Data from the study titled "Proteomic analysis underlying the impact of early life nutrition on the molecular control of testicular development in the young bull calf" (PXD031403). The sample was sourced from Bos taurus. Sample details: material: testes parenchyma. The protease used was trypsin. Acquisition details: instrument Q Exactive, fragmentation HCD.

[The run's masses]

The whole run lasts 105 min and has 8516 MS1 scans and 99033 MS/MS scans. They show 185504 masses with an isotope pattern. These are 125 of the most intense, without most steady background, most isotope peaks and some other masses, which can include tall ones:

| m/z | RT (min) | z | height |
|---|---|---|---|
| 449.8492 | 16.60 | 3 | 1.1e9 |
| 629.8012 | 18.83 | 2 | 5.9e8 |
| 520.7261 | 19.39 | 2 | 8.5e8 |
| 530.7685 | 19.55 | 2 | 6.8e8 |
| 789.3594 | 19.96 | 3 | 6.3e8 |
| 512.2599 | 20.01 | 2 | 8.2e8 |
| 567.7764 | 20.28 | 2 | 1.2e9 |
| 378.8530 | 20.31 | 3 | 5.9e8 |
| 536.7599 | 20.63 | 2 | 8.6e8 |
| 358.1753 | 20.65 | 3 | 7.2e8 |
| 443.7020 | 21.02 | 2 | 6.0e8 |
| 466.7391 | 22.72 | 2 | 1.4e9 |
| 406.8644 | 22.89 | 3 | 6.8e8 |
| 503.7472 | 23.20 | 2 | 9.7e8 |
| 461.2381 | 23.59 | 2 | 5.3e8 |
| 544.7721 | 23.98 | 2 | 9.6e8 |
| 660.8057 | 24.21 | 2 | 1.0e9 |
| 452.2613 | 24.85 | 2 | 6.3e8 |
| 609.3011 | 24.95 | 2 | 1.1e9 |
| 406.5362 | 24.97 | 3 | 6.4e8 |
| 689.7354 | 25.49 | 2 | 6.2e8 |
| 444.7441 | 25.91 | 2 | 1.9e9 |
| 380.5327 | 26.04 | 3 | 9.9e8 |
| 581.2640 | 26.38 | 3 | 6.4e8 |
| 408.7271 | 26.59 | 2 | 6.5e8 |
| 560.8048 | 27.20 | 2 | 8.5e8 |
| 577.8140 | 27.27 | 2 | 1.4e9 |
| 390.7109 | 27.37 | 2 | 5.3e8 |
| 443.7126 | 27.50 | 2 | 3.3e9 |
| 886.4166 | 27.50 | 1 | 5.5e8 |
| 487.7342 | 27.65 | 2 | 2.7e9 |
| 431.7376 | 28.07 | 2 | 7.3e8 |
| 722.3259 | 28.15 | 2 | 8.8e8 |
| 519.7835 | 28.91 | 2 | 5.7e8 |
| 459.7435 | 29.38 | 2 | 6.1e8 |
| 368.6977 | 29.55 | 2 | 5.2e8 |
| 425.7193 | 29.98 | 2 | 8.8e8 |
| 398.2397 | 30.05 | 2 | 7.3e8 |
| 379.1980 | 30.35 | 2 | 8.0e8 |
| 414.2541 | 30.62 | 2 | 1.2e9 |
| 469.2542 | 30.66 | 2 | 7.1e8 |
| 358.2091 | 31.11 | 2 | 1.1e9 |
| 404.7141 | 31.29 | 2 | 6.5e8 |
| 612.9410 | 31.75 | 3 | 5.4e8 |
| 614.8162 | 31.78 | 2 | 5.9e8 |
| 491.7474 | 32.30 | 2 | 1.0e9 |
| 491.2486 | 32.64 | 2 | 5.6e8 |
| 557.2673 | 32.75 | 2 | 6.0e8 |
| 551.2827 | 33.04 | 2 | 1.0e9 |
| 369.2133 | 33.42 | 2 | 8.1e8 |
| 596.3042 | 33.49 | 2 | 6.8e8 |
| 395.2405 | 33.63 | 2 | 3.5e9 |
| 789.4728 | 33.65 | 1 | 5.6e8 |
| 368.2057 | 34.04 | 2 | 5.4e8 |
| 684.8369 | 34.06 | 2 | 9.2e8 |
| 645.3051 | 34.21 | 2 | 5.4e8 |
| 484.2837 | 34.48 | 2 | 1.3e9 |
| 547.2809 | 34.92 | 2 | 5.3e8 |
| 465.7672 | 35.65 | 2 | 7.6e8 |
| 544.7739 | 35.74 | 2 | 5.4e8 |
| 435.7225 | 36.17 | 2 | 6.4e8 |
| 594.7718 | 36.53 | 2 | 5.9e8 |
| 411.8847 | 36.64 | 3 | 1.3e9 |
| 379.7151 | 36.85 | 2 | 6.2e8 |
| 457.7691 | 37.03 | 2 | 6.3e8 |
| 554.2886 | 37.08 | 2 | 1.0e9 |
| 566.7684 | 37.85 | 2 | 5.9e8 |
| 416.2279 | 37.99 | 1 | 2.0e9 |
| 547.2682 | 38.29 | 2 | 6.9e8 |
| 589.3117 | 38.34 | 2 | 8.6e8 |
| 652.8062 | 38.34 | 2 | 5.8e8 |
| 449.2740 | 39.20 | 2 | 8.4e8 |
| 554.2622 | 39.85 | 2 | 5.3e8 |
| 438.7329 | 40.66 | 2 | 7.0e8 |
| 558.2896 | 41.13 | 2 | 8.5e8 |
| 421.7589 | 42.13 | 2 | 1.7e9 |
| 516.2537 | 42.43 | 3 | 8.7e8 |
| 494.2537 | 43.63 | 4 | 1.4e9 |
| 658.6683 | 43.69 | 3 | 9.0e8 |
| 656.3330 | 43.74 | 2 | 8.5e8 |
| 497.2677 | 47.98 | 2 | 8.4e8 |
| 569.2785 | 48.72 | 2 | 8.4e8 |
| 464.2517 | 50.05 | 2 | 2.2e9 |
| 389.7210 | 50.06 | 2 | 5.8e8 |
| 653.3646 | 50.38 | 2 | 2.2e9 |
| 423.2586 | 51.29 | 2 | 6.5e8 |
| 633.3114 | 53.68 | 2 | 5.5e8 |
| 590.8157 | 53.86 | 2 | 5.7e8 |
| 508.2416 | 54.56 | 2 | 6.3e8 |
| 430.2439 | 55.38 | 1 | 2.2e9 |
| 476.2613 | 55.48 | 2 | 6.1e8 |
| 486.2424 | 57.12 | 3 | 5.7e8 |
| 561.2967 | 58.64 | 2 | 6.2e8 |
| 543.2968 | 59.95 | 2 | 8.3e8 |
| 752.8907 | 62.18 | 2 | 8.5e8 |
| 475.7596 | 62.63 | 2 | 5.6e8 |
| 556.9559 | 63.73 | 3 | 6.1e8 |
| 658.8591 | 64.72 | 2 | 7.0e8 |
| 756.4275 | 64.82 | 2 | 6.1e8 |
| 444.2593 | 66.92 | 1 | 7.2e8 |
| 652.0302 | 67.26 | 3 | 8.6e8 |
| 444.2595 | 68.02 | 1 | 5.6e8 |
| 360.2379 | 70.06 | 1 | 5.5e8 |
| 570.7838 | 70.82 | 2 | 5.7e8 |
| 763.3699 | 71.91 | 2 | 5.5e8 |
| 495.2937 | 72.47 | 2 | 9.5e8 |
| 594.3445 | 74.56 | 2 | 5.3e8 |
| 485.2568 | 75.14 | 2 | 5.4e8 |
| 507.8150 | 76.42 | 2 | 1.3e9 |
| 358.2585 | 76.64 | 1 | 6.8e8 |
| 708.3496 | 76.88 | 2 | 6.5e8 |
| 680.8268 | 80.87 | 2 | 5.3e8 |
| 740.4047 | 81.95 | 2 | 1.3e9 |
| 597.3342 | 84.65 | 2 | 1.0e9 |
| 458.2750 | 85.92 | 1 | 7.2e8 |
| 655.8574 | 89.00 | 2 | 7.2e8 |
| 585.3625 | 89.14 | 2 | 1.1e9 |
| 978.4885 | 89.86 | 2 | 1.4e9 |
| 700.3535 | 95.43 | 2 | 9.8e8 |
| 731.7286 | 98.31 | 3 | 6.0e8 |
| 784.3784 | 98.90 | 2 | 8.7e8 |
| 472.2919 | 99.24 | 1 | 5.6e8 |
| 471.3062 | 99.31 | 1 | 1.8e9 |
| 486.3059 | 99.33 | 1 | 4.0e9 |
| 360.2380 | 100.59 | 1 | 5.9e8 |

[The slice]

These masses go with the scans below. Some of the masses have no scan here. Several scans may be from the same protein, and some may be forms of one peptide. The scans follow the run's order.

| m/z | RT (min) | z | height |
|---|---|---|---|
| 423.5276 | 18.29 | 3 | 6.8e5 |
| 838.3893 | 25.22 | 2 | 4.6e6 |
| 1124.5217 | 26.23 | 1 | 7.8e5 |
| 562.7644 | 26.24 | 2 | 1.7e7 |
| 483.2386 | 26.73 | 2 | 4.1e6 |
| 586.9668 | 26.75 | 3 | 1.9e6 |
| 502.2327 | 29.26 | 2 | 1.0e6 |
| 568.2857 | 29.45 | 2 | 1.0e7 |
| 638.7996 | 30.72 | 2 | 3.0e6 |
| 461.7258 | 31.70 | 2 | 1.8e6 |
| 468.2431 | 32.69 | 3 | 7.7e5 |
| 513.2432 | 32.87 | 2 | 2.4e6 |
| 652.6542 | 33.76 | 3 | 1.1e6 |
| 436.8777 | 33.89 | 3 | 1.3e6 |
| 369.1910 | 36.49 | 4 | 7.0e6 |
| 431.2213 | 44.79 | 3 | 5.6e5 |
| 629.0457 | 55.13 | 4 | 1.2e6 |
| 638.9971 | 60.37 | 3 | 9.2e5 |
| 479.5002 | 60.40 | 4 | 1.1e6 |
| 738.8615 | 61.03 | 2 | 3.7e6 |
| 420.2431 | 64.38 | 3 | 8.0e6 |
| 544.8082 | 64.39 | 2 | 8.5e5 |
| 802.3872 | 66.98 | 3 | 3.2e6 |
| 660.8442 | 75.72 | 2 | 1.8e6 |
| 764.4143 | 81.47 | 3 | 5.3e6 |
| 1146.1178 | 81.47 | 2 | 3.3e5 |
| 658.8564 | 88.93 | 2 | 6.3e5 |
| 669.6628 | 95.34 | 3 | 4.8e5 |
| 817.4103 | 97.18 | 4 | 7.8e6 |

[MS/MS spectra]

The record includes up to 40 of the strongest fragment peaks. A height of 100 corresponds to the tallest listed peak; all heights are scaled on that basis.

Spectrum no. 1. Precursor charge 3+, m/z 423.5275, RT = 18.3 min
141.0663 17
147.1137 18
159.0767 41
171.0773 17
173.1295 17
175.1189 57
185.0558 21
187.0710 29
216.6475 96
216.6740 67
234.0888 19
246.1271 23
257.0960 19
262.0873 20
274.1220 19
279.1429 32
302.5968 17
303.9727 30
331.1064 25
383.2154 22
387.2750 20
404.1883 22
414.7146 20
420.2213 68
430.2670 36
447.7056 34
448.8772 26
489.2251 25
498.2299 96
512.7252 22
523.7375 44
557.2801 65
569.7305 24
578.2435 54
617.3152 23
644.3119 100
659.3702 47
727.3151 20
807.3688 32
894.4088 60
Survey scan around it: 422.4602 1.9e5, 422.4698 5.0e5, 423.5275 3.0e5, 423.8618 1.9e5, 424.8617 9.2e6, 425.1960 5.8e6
ID: LC(cam)TSYSHSSAR (confident, 99%)
Ion assignments: 141.0663: int SA-H2O | 159.0767: int SA | 175.1189: y1 | 234.0888: int C(cam)T-CO | 246.1271: a2 | 262.0873: int C(cam)T | 274.1220: b2 | 279.1429: y5++ | 404.1883: y7++ | 420.2213: y4 | 447.7056: y8++ | 489.2251: y9-H2O++ | 498.2299: y9++ | 557.2801: y5 | 569.7305: y10-NH3++ | 578.2435: y10++ | 644.3119: y6 | 807.3688: y7 | 894.4088: y8

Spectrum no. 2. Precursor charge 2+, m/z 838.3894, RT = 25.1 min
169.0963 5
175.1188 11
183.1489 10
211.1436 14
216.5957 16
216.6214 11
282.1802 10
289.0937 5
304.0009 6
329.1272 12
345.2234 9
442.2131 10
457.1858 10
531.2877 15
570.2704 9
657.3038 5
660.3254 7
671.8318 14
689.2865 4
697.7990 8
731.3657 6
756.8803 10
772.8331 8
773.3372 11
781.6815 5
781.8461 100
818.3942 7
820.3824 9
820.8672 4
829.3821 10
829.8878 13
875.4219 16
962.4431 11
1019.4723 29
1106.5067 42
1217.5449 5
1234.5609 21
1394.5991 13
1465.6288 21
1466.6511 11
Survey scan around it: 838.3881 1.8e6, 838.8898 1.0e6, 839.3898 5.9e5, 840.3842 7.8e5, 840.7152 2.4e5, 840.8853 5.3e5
ID: IPAC(cam)QSGSGSAEGEAVR (confident, 99%)
Ion assignments: 169.0963: int PA | 175.1188: y1 | 183.1489: a2 | 211.1436: b2 | 282.1802: b3 | 289.0937: int C(cam)Q | 329.1272: int PAC(cam) | 345.2234: y3 | 442.2131: b4 | 457.1858: int PAC(cam)Q | 531.2877: y5 | 570.2704: b5 | 657.3038: b6 | 660.3254: y6 | 689.2865: y14-NH3++ | 697.7990: y14++ | 731.3657: y7 | 772.8331: y16-H2O++ | 773.3372: y16-NH3++ | 781.8461: y16++ | 818.3942: y8 | 829.3821: precursor-H2O++ | 829.8878: precursor-H2O++ iso1 | 875.4219: y9 | 962.4431: y10 | 1019.4723: y11 | 1106.5067: y12 | 1217.5449: y13-NH3 | 1234.5609: y13 | 1394.5991: y14 | 1465.6288: y15

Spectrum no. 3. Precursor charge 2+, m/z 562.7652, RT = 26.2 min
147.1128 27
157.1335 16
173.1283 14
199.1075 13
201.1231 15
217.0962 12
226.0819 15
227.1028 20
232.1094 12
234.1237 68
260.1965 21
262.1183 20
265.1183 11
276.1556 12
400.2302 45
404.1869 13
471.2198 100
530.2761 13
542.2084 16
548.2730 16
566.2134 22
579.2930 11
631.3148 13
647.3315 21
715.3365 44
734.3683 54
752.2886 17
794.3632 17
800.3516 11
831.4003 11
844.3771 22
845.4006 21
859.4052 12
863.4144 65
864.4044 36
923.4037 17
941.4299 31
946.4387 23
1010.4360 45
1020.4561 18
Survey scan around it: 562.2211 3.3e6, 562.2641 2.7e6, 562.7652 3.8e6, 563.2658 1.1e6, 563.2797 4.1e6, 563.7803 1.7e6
ID: NFESVDQSAK (confident, 99%)
Ion assignments: 147.1128: y1 | 201.1231: y2-NH3 | 234.1237: a2 | 262.1183: b2 | 548.2730: y5 | 647.3315: y6 | 734.3683: y7 | 845.4006: y8-H2O | 863.4144: y8

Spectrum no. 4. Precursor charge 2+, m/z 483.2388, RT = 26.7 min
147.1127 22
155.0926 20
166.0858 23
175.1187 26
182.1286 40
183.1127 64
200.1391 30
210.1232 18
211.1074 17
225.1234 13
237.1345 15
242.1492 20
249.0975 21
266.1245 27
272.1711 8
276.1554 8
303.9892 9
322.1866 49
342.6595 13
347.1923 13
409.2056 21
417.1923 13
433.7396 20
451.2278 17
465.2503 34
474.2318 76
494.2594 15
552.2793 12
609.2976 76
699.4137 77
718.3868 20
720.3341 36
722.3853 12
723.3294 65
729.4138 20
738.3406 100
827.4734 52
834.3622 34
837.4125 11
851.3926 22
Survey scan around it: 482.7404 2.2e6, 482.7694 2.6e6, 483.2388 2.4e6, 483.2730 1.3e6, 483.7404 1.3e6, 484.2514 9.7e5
ID: QVEGTEFR (confident, 99%)
Ion assignments: 175.1187: y1 | 200.1391: a2 | 210.1232: b2-H2O | 211.1074: b2-NH3 | 322.1866: y2 | 451.2278: y3 | 474.2318: precursor-H2O++ | 552.2793: y4 | 609.2976: y5 | 720.3341: y6-H2O | 738.3406: y6 | 837.4125: y7

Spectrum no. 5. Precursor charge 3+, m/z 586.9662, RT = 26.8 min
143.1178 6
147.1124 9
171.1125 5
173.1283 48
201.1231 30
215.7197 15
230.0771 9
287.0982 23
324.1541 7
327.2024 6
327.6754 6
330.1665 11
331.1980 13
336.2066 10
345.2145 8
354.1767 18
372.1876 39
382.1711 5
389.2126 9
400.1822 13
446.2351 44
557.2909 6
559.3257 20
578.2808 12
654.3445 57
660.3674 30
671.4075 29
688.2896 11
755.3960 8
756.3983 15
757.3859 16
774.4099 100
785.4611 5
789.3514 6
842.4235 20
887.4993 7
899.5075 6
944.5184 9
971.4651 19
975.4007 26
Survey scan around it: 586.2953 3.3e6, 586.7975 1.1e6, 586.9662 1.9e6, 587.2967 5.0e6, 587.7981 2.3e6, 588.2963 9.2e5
ID: RSAEDETADLPTKPTK (fairly confident, 90%)
Ion assignments: 147.1124: y1 | 327.2024: y3-H2O | 336.2066: y6++ | 345.2145: y3 | 671.4075: y6 | 688.2896: b6 | 899.5075: y8 | 975.4007: b9
Likely co-fragmented peptide: SLESTPPEPSK/2 at m/z 586.29, with 201.1231: b2 | 330.1665: b3 | 331.1980: y3 | 557.2909: y5 | 654.3445: y6 | 755.3960: y7 | 842.4235: y8 | 971.4651: y9

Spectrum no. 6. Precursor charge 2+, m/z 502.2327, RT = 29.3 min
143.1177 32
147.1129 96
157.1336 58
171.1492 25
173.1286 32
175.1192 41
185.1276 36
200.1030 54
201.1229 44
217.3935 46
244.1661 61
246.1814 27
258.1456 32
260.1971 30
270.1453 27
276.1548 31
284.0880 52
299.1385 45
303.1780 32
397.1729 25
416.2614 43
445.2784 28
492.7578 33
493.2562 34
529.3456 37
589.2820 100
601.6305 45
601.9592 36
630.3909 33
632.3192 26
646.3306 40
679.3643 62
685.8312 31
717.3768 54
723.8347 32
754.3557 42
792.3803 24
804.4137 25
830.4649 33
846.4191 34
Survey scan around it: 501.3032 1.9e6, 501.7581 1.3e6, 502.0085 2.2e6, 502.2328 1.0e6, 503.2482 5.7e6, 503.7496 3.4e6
ID: (ac)-GDSLSPEEK (fairly confident, 90%)
Ion assignments: 147.1129: y1 | 258.1456: y2-H2O | 276.1548: y2 | 284.0880: b3-H2O | 397.1729: b4-H2O | 589.2820: y5

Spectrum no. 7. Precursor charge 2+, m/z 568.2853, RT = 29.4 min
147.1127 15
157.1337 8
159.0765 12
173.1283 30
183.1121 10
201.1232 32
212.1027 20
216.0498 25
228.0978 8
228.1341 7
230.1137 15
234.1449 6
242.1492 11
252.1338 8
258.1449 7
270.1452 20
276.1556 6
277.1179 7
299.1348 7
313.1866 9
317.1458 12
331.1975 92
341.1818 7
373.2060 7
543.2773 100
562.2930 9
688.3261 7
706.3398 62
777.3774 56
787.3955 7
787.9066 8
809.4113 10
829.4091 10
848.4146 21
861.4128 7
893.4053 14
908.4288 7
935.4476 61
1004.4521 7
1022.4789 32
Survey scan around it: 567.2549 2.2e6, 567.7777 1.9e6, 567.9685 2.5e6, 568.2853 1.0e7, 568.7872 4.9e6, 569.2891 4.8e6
ID: LSSAAYPDPSK (confident, 99%)
Ion assignments: 147.1127: y1 | 159.0765: int SA | 173.1283: a2 | 183.1121: b2-H2O | 201.1232: b2 | 212.1027: int SAA-H2O | 230.1137: int SAA | 234.1449: y2 | 270.1452: b3-H2O | 313.1866: y3-H2O | 317.1458: int SSAA | 331.1975: y3 | 341.1818: b4-H2O | 543.2773: y5 | 688.3261: y6-H2O | 706.3398: y6 | 777.3774: y7 | 848.4146: y8 | 935.4476: y9 | 1022.4789: y10

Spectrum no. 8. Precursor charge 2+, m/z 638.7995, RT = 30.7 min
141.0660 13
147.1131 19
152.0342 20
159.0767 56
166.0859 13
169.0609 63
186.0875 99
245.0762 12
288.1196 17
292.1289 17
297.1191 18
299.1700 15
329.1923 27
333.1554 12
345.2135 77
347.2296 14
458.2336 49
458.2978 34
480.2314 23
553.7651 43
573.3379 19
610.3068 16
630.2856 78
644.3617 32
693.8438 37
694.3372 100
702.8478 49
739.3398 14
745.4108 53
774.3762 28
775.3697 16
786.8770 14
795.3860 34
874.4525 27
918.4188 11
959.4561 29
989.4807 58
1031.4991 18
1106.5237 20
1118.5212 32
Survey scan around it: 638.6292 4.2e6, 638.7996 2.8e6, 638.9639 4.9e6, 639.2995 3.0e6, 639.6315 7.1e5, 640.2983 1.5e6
ID: SAEDETADLPTK (confident, 99%)
Ion assignments: 141.0660: b2-H2O | 147.1131: y1 | 159.0767: b2 | 288.1196: b3 | 345.2135: y3 | 458.2978: y4 | 630.2856: precursor-NH3++ | 644.3617: y6 | 745.4108: y7 | 874.4525: y8 | 989.4807: y9 | 1118.5212: y10

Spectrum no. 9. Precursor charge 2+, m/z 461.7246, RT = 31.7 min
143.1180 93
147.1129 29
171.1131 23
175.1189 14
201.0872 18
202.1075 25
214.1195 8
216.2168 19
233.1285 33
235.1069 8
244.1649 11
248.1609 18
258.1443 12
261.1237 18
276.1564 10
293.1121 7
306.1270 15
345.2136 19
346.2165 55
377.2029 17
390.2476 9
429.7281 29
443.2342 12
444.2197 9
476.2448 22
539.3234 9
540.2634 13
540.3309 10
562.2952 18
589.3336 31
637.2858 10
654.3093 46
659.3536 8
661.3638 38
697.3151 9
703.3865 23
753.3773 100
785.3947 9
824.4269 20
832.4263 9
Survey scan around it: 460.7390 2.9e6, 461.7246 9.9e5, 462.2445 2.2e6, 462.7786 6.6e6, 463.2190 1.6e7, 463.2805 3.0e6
ID: M(ox)WITNGGK (fairly confident, 90%)
Ion assignments: 147.1129: y1 | 306.1270: a2 | 429.7281: precursor-CH4SO++ | 476.2448: y5 | 589.3336: y6

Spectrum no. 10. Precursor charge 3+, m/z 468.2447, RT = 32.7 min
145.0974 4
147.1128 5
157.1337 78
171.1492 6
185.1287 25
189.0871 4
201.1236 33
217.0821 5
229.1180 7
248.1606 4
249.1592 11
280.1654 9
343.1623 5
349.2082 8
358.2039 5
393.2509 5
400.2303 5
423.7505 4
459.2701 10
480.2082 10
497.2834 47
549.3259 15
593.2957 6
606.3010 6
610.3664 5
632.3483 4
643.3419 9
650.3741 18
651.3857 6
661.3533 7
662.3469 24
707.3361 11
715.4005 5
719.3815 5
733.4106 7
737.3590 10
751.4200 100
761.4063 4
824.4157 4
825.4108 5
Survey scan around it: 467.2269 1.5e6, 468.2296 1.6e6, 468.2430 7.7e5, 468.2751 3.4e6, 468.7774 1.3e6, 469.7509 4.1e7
ID: GPSTVTDLEEAKR (tentative, 50%); else EEAKSPVKEEEK (doubtful, 10%); else none of these (tentative, 40%)
Different peptides fit this precursor.
Ion assignments, taking the likeliest candidate: 343.1623: b4 | 606.3010: b12-NH3++ | 632.3483: y5

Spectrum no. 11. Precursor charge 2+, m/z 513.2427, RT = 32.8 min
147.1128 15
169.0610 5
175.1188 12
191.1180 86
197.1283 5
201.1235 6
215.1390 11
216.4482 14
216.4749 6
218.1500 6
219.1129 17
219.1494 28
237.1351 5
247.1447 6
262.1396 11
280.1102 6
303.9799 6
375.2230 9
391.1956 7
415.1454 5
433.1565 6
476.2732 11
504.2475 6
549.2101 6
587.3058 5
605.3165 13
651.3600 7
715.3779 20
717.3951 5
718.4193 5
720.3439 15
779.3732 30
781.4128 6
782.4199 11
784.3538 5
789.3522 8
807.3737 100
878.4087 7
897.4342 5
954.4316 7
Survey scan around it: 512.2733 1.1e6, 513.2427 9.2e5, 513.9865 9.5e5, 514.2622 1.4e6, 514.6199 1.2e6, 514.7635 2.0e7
ID: AFSDETLDK (confident, 99%)
Ion assignments: 147.1128: y1 | 191.1180: a2 | 197.1283: int TL-H2O | 215.1390: int TL | 219.1129: b2 | 262.1396: y2 | 375.2230: y3 | 433.1565: int SDET | 476.2732: y4 | 587.3058: y5-H2O | 605.3165: y5 | 720.3439: y6 | 789.3522: y7-H2O | 807.3737: y7 | 954.4316: y8

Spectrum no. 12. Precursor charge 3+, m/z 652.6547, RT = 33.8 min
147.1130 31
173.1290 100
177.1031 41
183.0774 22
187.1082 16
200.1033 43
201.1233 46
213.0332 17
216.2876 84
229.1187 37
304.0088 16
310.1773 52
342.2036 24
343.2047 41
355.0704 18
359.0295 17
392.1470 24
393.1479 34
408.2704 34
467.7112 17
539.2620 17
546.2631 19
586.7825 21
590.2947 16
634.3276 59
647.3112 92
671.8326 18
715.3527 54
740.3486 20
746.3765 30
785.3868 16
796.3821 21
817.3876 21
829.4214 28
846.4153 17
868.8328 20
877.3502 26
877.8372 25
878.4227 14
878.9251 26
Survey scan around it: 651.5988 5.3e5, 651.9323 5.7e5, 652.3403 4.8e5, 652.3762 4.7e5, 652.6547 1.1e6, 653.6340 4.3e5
ID: AQLQQHNLEM(ox)VGESARQ at M+1 (leaning, 75%); else none of these (doubtful, 25%)
Ion assignments: 183.0774: b2-NH3 | 200.1033: b2 | 590.2947: y5 | 647.3112: y6 | 746.3765: y7 | 829.4214: y8-CH4SO | 878.4227: y15++ | 878.9251: y15++ iso1

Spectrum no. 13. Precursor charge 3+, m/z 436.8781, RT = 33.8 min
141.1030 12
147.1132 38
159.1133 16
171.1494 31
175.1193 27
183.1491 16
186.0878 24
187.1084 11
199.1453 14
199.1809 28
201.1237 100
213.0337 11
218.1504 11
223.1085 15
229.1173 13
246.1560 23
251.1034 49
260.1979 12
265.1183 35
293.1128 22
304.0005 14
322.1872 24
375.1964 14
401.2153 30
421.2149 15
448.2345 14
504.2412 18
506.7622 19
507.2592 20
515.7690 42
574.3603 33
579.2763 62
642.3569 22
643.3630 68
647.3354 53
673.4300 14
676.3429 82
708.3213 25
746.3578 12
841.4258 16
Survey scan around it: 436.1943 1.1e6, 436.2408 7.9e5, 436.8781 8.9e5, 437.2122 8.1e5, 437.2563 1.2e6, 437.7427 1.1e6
ID: DYQRELEEAR (confident, 99%)
Ion assignments: 175.1193: y1 | 246.1560: y2 | 251.1034: a2 | 375.1964: y3 | 504.2412: y4 | 506.7622: y8-H2O++ | 507.2592: y8-NH3++ | 515.7690: y8++ | 746.3578: y6

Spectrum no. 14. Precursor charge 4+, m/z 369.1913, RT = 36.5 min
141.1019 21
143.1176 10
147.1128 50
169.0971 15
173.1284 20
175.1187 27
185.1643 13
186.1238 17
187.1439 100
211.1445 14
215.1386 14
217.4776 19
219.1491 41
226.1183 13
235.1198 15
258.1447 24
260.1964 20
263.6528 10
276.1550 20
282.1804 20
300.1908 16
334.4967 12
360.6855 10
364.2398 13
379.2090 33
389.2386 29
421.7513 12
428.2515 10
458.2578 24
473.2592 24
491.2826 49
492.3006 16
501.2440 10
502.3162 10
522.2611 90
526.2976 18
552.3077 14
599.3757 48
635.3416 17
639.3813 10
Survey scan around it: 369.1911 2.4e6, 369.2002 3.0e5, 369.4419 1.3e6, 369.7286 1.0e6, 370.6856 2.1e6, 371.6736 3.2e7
ID: LVNTSGFNM(ox)SFLK (leaning, 70%); else none of these (doubtful, 30%)
Ion assignments: 147.1128: y1 | 185.1643: a2 | 260.1964: y2 | 428.2515: b4

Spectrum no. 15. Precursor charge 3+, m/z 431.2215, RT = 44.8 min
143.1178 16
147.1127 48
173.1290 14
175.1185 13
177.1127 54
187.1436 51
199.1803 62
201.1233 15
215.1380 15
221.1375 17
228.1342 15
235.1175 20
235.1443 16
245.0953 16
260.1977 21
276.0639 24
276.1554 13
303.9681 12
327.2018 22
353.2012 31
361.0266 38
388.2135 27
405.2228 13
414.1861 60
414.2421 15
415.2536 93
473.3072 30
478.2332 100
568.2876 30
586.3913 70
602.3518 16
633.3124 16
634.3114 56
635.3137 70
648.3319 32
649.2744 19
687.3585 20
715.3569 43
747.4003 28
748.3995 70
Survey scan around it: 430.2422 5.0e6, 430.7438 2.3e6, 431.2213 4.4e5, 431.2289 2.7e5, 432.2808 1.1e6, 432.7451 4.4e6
ID: PHVAYFVPM(ox)SK (leaning, 80%); else PHVAYFVP(ox)MSK (doubtful, 20%)
Localization is not certain.
Ion assignments, taking the likeliest candidate: 147.1127: y1 | 235.1175: b2 | 405.2228: b4 | 478.2332: y4 | 568.2876: b5 | 687.3585: a6 | 715.3569: b6

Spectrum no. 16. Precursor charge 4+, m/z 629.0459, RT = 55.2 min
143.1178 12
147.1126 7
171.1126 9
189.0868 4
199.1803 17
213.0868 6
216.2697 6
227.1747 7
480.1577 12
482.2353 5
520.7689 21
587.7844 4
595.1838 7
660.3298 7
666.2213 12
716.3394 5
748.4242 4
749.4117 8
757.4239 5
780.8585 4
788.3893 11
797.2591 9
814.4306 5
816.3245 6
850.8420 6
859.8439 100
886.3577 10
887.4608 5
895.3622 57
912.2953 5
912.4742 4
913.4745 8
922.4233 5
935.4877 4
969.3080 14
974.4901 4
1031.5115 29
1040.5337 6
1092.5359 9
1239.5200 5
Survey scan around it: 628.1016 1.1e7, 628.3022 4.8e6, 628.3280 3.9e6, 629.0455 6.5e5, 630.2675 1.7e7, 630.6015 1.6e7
ID: M(ox)QAHIQDLEEQLDEEEGARQK (tentative, 60%); else none of these (tentative, 40%)
Ion assignments: 147.1126: y1 | 587.7844: y10++ | 716.3394: y12++ | 780.8585: y13++

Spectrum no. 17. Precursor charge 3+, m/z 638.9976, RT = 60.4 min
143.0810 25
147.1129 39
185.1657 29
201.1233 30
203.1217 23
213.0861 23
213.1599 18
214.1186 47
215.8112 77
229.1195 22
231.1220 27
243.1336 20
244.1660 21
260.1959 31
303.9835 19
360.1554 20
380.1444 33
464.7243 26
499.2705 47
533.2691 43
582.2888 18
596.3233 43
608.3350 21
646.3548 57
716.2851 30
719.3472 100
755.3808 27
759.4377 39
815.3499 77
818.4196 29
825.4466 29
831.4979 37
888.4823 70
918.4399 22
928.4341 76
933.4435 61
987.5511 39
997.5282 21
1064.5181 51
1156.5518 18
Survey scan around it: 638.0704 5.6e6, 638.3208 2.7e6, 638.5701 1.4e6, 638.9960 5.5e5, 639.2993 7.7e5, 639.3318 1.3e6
ID: EERGDEVLVELAENGKK (fairly confident, 90%)
Ion assignments: 147.1129: y1 | 464.7243: b8++ | 646.3548: y6 | 716.2851: b6 | 759.4377: y7 | 815.3499: b7 | 888.4823: y8 | 928.4341: b8 | 987.5511: y9 | 1156.5518: b10
Likely co-fragmented peptide: AAAMDVWADTAR/2 at m/z 639.30, with 143.0810: b2 | 214.1186: b3 | 533.2691: y5 | 719.3472: y6 | 818.4196: y7 | 933.4435: y8

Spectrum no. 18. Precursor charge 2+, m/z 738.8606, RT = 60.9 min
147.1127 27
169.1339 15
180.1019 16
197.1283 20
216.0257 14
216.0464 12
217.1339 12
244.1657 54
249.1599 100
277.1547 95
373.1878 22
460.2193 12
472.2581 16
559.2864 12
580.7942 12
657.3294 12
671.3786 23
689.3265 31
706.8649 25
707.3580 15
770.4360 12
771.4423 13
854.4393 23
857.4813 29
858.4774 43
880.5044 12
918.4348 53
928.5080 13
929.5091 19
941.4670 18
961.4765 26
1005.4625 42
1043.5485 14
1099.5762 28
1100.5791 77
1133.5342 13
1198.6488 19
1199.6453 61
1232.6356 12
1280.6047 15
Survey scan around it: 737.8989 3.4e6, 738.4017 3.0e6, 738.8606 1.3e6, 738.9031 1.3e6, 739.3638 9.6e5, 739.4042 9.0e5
ID: VPFQSPLEADM(ox)AR (fairly confident, 90%)
Ion assignments: 169.1339: a2 | 197.1283: b2 | 472.2581: b4 | 559.2864: b5 | 657.3294: y12-CH4SO++ | 689.3265: y12++ | 706.8649: precursor-CH4SO++ | 854.4393: y8-CH4SO | 918.4348: y8 | 941.4670: y9-CH4SO | 1005.4625: y9 | 1133.5342: y10 | 1280.6047: y11
Likely co-fragmented peptide: IYVGNASVAQDIPK/2 at m/z 737.90, with 147.1127: y1 | 244.1657: y2 | 277.1547: b2 | 770.4360: y7 | 928.5080: y9 | 1099.5762: y11 | 1198.6488: y12

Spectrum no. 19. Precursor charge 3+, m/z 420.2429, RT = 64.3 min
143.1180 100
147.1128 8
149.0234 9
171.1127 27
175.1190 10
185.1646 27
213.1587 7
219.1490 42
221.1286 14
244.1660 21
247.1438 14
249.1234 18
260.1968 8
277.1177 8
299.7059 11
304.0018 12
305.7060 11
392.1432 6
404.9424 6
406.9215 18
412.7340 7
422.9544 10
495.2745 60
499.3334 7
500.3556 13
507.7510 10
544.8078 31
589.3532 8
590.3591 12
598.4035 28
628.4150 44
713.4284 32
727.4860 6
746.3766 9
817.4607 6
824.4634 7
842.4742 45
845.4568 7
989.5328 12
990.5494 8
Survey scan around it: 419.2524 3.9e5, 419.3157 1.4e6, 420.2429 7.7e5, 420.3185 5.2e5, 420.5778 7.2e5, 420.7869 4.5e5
ID: GIVFEDVRVPK (confident, 99%)
Ion assignments: 143.1180: a2 | 147.1128: y1 | 171.1127: b2 | 185.1646: int IV-CO | 213.1587: int IV | 219.1490: int VF-CO | 244.1660: y2 | 247.1438: int VF | 249.1234: int FE-CO | 277.1177: int FE | 299.7059: y5++ | 392.1432: int FED | 412.7340: y7-H2O++ | 495.2745: y8++ | 499.3334: y4 | 544.8078: y9++ | 598.4035: y5 | 713.4284: y6 | 824.4634: y7-H2O | 842.4742: y7 | 989.5328: y8

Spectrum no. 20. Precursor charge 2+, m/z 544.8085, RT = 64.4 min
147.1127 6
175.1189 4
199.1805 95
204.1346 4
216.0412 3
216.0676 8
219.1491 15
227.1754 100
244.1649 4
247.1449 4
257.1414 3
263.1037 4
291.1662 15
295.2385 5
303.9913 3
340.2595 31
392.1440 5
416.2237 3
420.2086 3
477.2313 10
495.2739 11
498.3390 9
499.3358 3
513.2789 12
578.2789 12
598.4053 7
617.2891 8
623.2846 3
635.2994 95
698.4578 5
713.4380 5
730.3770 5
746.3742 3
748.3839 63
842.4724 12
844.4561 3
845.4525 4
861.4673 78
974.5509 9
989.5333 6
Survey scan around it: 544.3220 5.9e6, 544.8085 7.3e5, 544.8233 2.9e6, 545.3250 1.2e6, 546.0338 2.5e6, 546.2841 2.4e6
Compared with scan 19, this peptide measures about 170.10 Da lighter. The two peak together, so the shorter may have broken off the longer in the ion source. The peaks in common include that scan's y1, y2, y4, y5, y6, y7, y8 and y8++.
ID: VFEDVRVPK (fairly confident, 90%)
Ion assignments: 147.1127: y1 | 219.1491: a2 | 244.1649: y2 | 247.1449: b2 | 495.2739: y8++ | 499.3358: y4 | 598.4053: y5 | 713.4380: y6 | 746.3742: b6 | 842.4724: y7 | 845.4525: b7 | 989.5333: y8

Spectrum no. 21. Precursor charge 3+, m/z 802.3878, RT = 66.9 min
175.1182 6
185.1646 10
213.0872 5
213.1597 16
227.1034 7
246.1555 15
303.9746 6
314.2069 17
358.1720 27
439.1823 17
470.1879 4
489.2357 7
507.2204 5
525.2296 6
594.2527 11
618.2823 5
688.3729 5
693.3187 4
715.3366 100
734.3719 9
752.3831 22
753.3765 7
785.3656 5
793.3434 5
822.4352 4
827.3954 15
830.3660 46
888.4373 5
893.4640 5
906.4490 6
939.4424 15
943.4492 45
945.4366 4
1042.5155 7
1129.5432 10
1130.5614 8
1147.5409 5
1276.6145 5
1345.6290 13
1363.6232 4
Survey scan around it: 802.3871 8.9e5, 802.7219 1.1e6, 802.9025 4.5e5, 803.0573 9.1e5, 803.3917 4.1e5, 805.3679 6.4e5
ID: VLTPDPEPGPGSESVLDPEQDAR (leaning, 75%); else none of these (doubtful, 25%)
Ion assignments: 175.1182: y1 | 185.1646: a2 | 213.0872: int PD | 213.1597: b2 | 227.1034: int PE | 246.1555: y2 | 314.2069: b3 | 358.1720: y6++ | 439.1823: int PDPE | 470.1879: int DPEQ | 489.2357: y4 | 525.2296: int PGPGSE | 618.2823: y5 | 693.3187: y13-NH3++ | 715.3366: y6 | 734.3719: b7-H2O | 752.3831: b7 | 827.3954: y16++ | 830.3660: y7 | 888.4373: b9-H2O | 906.4490: b9 | 943.4492: y8 | 1042.5155: y9 | 1129.5432: y10 | 1147.5409: b12 | 1276.6145: b13 | 1345.6290: y12 | 1363.6232: b14

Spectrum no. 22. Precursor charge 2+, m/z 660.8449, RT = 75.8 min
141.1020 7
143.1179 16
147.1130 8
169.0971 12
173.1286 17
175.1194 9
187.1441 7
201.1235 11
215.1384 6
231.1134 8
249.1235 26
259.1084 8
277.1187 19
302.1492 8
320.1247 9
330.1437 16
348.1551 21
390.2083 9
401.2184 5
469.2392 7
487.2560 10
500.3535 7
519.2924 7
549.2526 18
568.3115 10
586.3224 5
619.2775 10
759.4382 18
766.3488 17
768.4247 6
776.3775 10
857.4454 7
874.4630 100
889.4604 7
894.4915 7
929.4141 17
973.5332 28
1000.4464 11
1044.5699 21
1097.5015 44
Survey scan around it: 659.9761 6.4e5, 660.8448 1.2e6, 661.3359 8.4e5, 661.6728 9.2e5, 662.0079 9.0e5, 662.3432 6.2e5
ID: EFAVN(deam)GSDLLVR (confident, 99%)
Ion assignments: 175.1194: y1 | 249.1235: a2 | 259.1084: b2-H2O | 277.1187: b2 | 330.1437: b3-H2O | 348.1551: b3 | 500.3535: y4 | 619.2775: b6 | 759.4382: y7 | 857.4454: y8-NH3 | 874.4630: y8 | 973.5332: y9 | 1044.5699: y10

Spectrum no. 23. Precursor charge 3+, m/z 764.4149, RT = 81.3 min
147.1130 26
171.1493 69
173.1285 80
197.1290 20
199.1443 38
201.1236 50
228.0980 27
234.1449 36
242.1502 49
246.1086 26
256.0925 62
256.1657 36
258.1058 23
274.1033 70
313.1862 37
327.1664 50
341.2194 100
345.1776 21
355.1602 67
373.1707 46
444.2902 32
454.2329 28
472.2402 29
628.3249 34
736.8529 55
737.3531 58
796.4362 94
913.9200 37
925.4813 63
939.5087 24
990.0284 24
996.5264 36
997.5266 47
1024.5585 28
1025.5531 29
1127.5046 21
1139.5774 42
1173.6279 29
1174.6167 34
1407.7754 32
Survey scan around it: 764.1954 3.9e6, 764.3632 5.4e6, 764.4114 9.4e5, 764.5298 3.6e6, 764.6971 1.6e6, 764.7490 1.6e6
ID: AAVAWEAGKPLSIEEVEVAPPK (fairly confident, 90%)
Ion assignments: 147.1130: y1 | 242.1502: b3 | 256.1657: y5++ | 313.1862: b4 | 341.2194: y3 | 990.0284: y18++ | 997.5266: y9 | 1025.5531: y19++ | 1407.7754: y13

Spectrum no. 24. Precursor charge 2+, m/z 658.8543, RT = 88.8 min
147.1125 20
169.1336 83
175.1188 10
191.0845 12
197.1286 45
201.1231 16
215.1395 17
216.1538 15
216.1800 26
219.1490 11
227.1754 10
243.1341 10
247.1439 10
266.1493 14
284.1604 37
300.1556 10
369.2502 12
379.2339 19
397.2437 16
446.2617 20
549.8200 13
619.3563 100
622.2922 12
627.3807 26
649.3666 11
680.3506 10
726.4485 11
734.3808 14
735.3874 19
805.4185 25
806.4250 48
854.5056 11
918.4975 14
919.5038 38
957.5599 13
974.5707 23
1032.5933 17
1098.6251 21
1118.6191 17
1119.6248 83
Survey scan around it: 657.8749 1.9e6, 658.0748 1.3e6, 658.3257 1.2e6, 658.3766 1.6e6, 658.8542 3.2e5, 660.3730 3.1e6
ID: M(ox)APFQVPEILR (fairly confident, 90%)
Ion assignments: 175.1188: y1 | 191.0845: a2 | 549.8200: y9++ | 627.3807: y5 | 726.4485: y6 | 854.5056: y7 | 1098.6251: y9

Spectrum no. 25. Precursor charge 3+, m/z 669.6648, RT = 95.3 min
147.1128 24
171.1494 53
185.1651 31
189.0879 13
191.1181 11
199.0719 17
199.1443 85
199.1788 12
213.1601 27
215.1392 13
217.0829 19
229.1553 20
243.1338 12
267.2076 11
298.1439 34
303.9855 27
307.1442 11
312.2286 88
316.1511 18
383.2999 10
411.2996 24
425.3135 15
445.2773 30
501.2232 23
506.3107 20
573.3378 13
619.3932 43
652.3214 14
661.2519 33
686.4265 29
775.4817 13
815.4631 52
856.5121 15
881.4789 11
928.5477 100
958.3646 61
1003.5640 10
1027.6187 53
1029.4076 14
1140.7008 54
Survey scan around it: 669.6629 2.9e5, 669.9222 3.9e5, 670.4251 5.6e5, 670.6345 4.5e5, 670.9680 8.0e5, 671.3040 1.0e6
ID: AFC(cam)EPGNVENNGVLAFIR (tentative, 60%); else none of these (tentative, 40%)
Ion assignments: 191.1181: a2 | 506.3107: y4 | 619.3932: y5 | 775.4817: y7 | 1003.5640: y9
Likely co-fragmented peptide: VVLVLELQGLQK/2 at m/z 669.92, with 147.1128: y1 | 199.1443: b2 | 312.2286: b3 | 411.2996: b4 | 445.2773: y4 | 573.3378: y5 | 815.4631: y7 | 928.5477: y8 | 1027.6187: y9 | 1140.7008: y10

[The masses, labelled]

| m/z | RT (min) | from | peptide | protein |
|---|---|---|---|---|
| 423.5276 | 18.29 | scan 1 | LC(cam)TSYSHSSAR | GOSR1 |
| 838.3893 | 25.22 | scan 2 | IPAC(cam)QSGSGSAEGEAVR | L antigen family member 3 (A0AAA9TRN2) |
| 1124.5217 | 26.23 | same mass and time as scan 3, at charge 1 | NFESVDQSAK | FAM114A1 |
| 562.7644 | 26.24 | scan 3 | NFESVDQSAK | FAM114A1 |
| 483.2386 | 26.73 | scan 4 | QVEGTEFR | MRPL58 |
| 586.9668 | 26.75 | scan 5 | RSAEDETADLPTKPTK | PCNP |
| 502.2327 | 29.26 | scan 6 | (ac)-GDSLSPEEK | YARS1 |
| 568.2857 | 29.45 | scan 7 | LSSAAYPDPSK | YARS1 |
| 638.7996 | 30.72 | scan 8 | SAEDETADLPTK | PCNP |
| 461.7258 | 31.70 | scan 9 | M(ox)WITNGGK | ACADM |
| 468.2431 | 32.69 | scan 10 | GPSTVTDLEEAKR (uncertain) | AP2A2, if the peptide is right |
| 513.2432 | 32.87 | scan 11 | AFSDETLDK | SPON1 |
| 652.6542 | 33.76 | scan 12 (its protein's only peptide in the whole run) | AQLQQHNLEM(ox)VGESARQ at M+1 (uncertain) | USF2, if the peptide is right (rests on one peptide) |
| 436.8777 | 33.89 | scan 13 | DYQRELEEAR | MYH10 |
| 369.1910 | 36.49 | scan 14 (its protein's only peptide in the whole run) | LVNTSGFNM(ox)SFLK (uncertain) | CACNA1E, if the peptide is right (rests on one peptide) |
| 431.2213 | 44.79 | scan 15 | PHVAYFVPM(ox)SK (site uncertain) | YARS1 |
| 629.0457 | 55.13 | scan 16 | M(ox)QAHIQDLEEQLDEEEGARQK (uncertain) | MYH10, if the peptide is right |
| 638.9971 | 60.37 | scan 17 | EERGDEVLVELAENGKK | MYH10 |
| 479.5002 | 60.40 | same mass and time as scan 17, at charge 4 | EERGDEVLVELAENGKK | MYH10 |
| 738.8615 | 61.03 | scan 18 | VPFQSPLEADM(ox)AR | L antigen family member 3 (A0AAA9TRN2) |
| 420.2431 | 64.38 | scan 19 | GIVFEDVRVPK | ACADM |
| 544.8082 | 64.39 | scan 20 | VFEDVRVPK | ACADM |
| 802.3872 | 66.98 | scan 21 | VLTPDPEPGPGSESVLDPEQDAR (uncertain) | - |
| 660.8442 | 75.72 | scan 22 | EFAVN(deam)GSDLLVR | L antigen family member 3 (A0AAA9TRN2) |
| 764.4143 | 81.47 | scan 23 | AAVAWEAGKPLSIEEVEVAPPK | ADH5 |
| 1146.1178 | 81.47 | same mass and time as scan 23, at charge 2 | AAVAWEAGKPLSIEEVEVAPPK | ADH5 |
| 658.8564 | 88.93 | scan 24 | M(ox)APFQVPEILR | DHX30 |
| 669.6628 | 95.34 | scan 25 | AFC(cam)EPGNVENNGVLAFIR (uncertain) | YARS1, if the peptide is right |
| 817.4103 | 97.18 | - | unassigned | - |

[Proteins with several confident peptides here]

- Scans 2, 18 and 22: 3 peptides of L antigen family member 3 (A0AAA9TRN2). These scans cover residues 22-38, 91-103 and 120-131 of its 170 residues.
- Scans 5 and 8: 2 peptides of PEST proteolytic signal-containing nuclear protein (PCNP, Q32PF3). These scans cover residues 52-67 of its 178 residues.
- Scans 6, 7 and 15: 3 peptides of Tyrosine--tRNA ligase, cytoplasmic (YARS1, Q29465). These scans cover residues 2-10, 48-58 and 336-346 of its 528 residues. Scan 25 may belong here too.
- Scans 9, 19 and 20: 3 peptides of Medium-chain specific acyl-CoA dehydrogenase, mitochondrial (ACADM, Q3SZB4). These scans cover residues 190-197 and 249-259 of its 421 residues.
- Scans 13 and 17: 2 peptides of Myosin-10 (MYH10, Q27991). These scans cover residues 52-68 and 1656-1665 of its 1976 residues. Scan 16 may belong here too.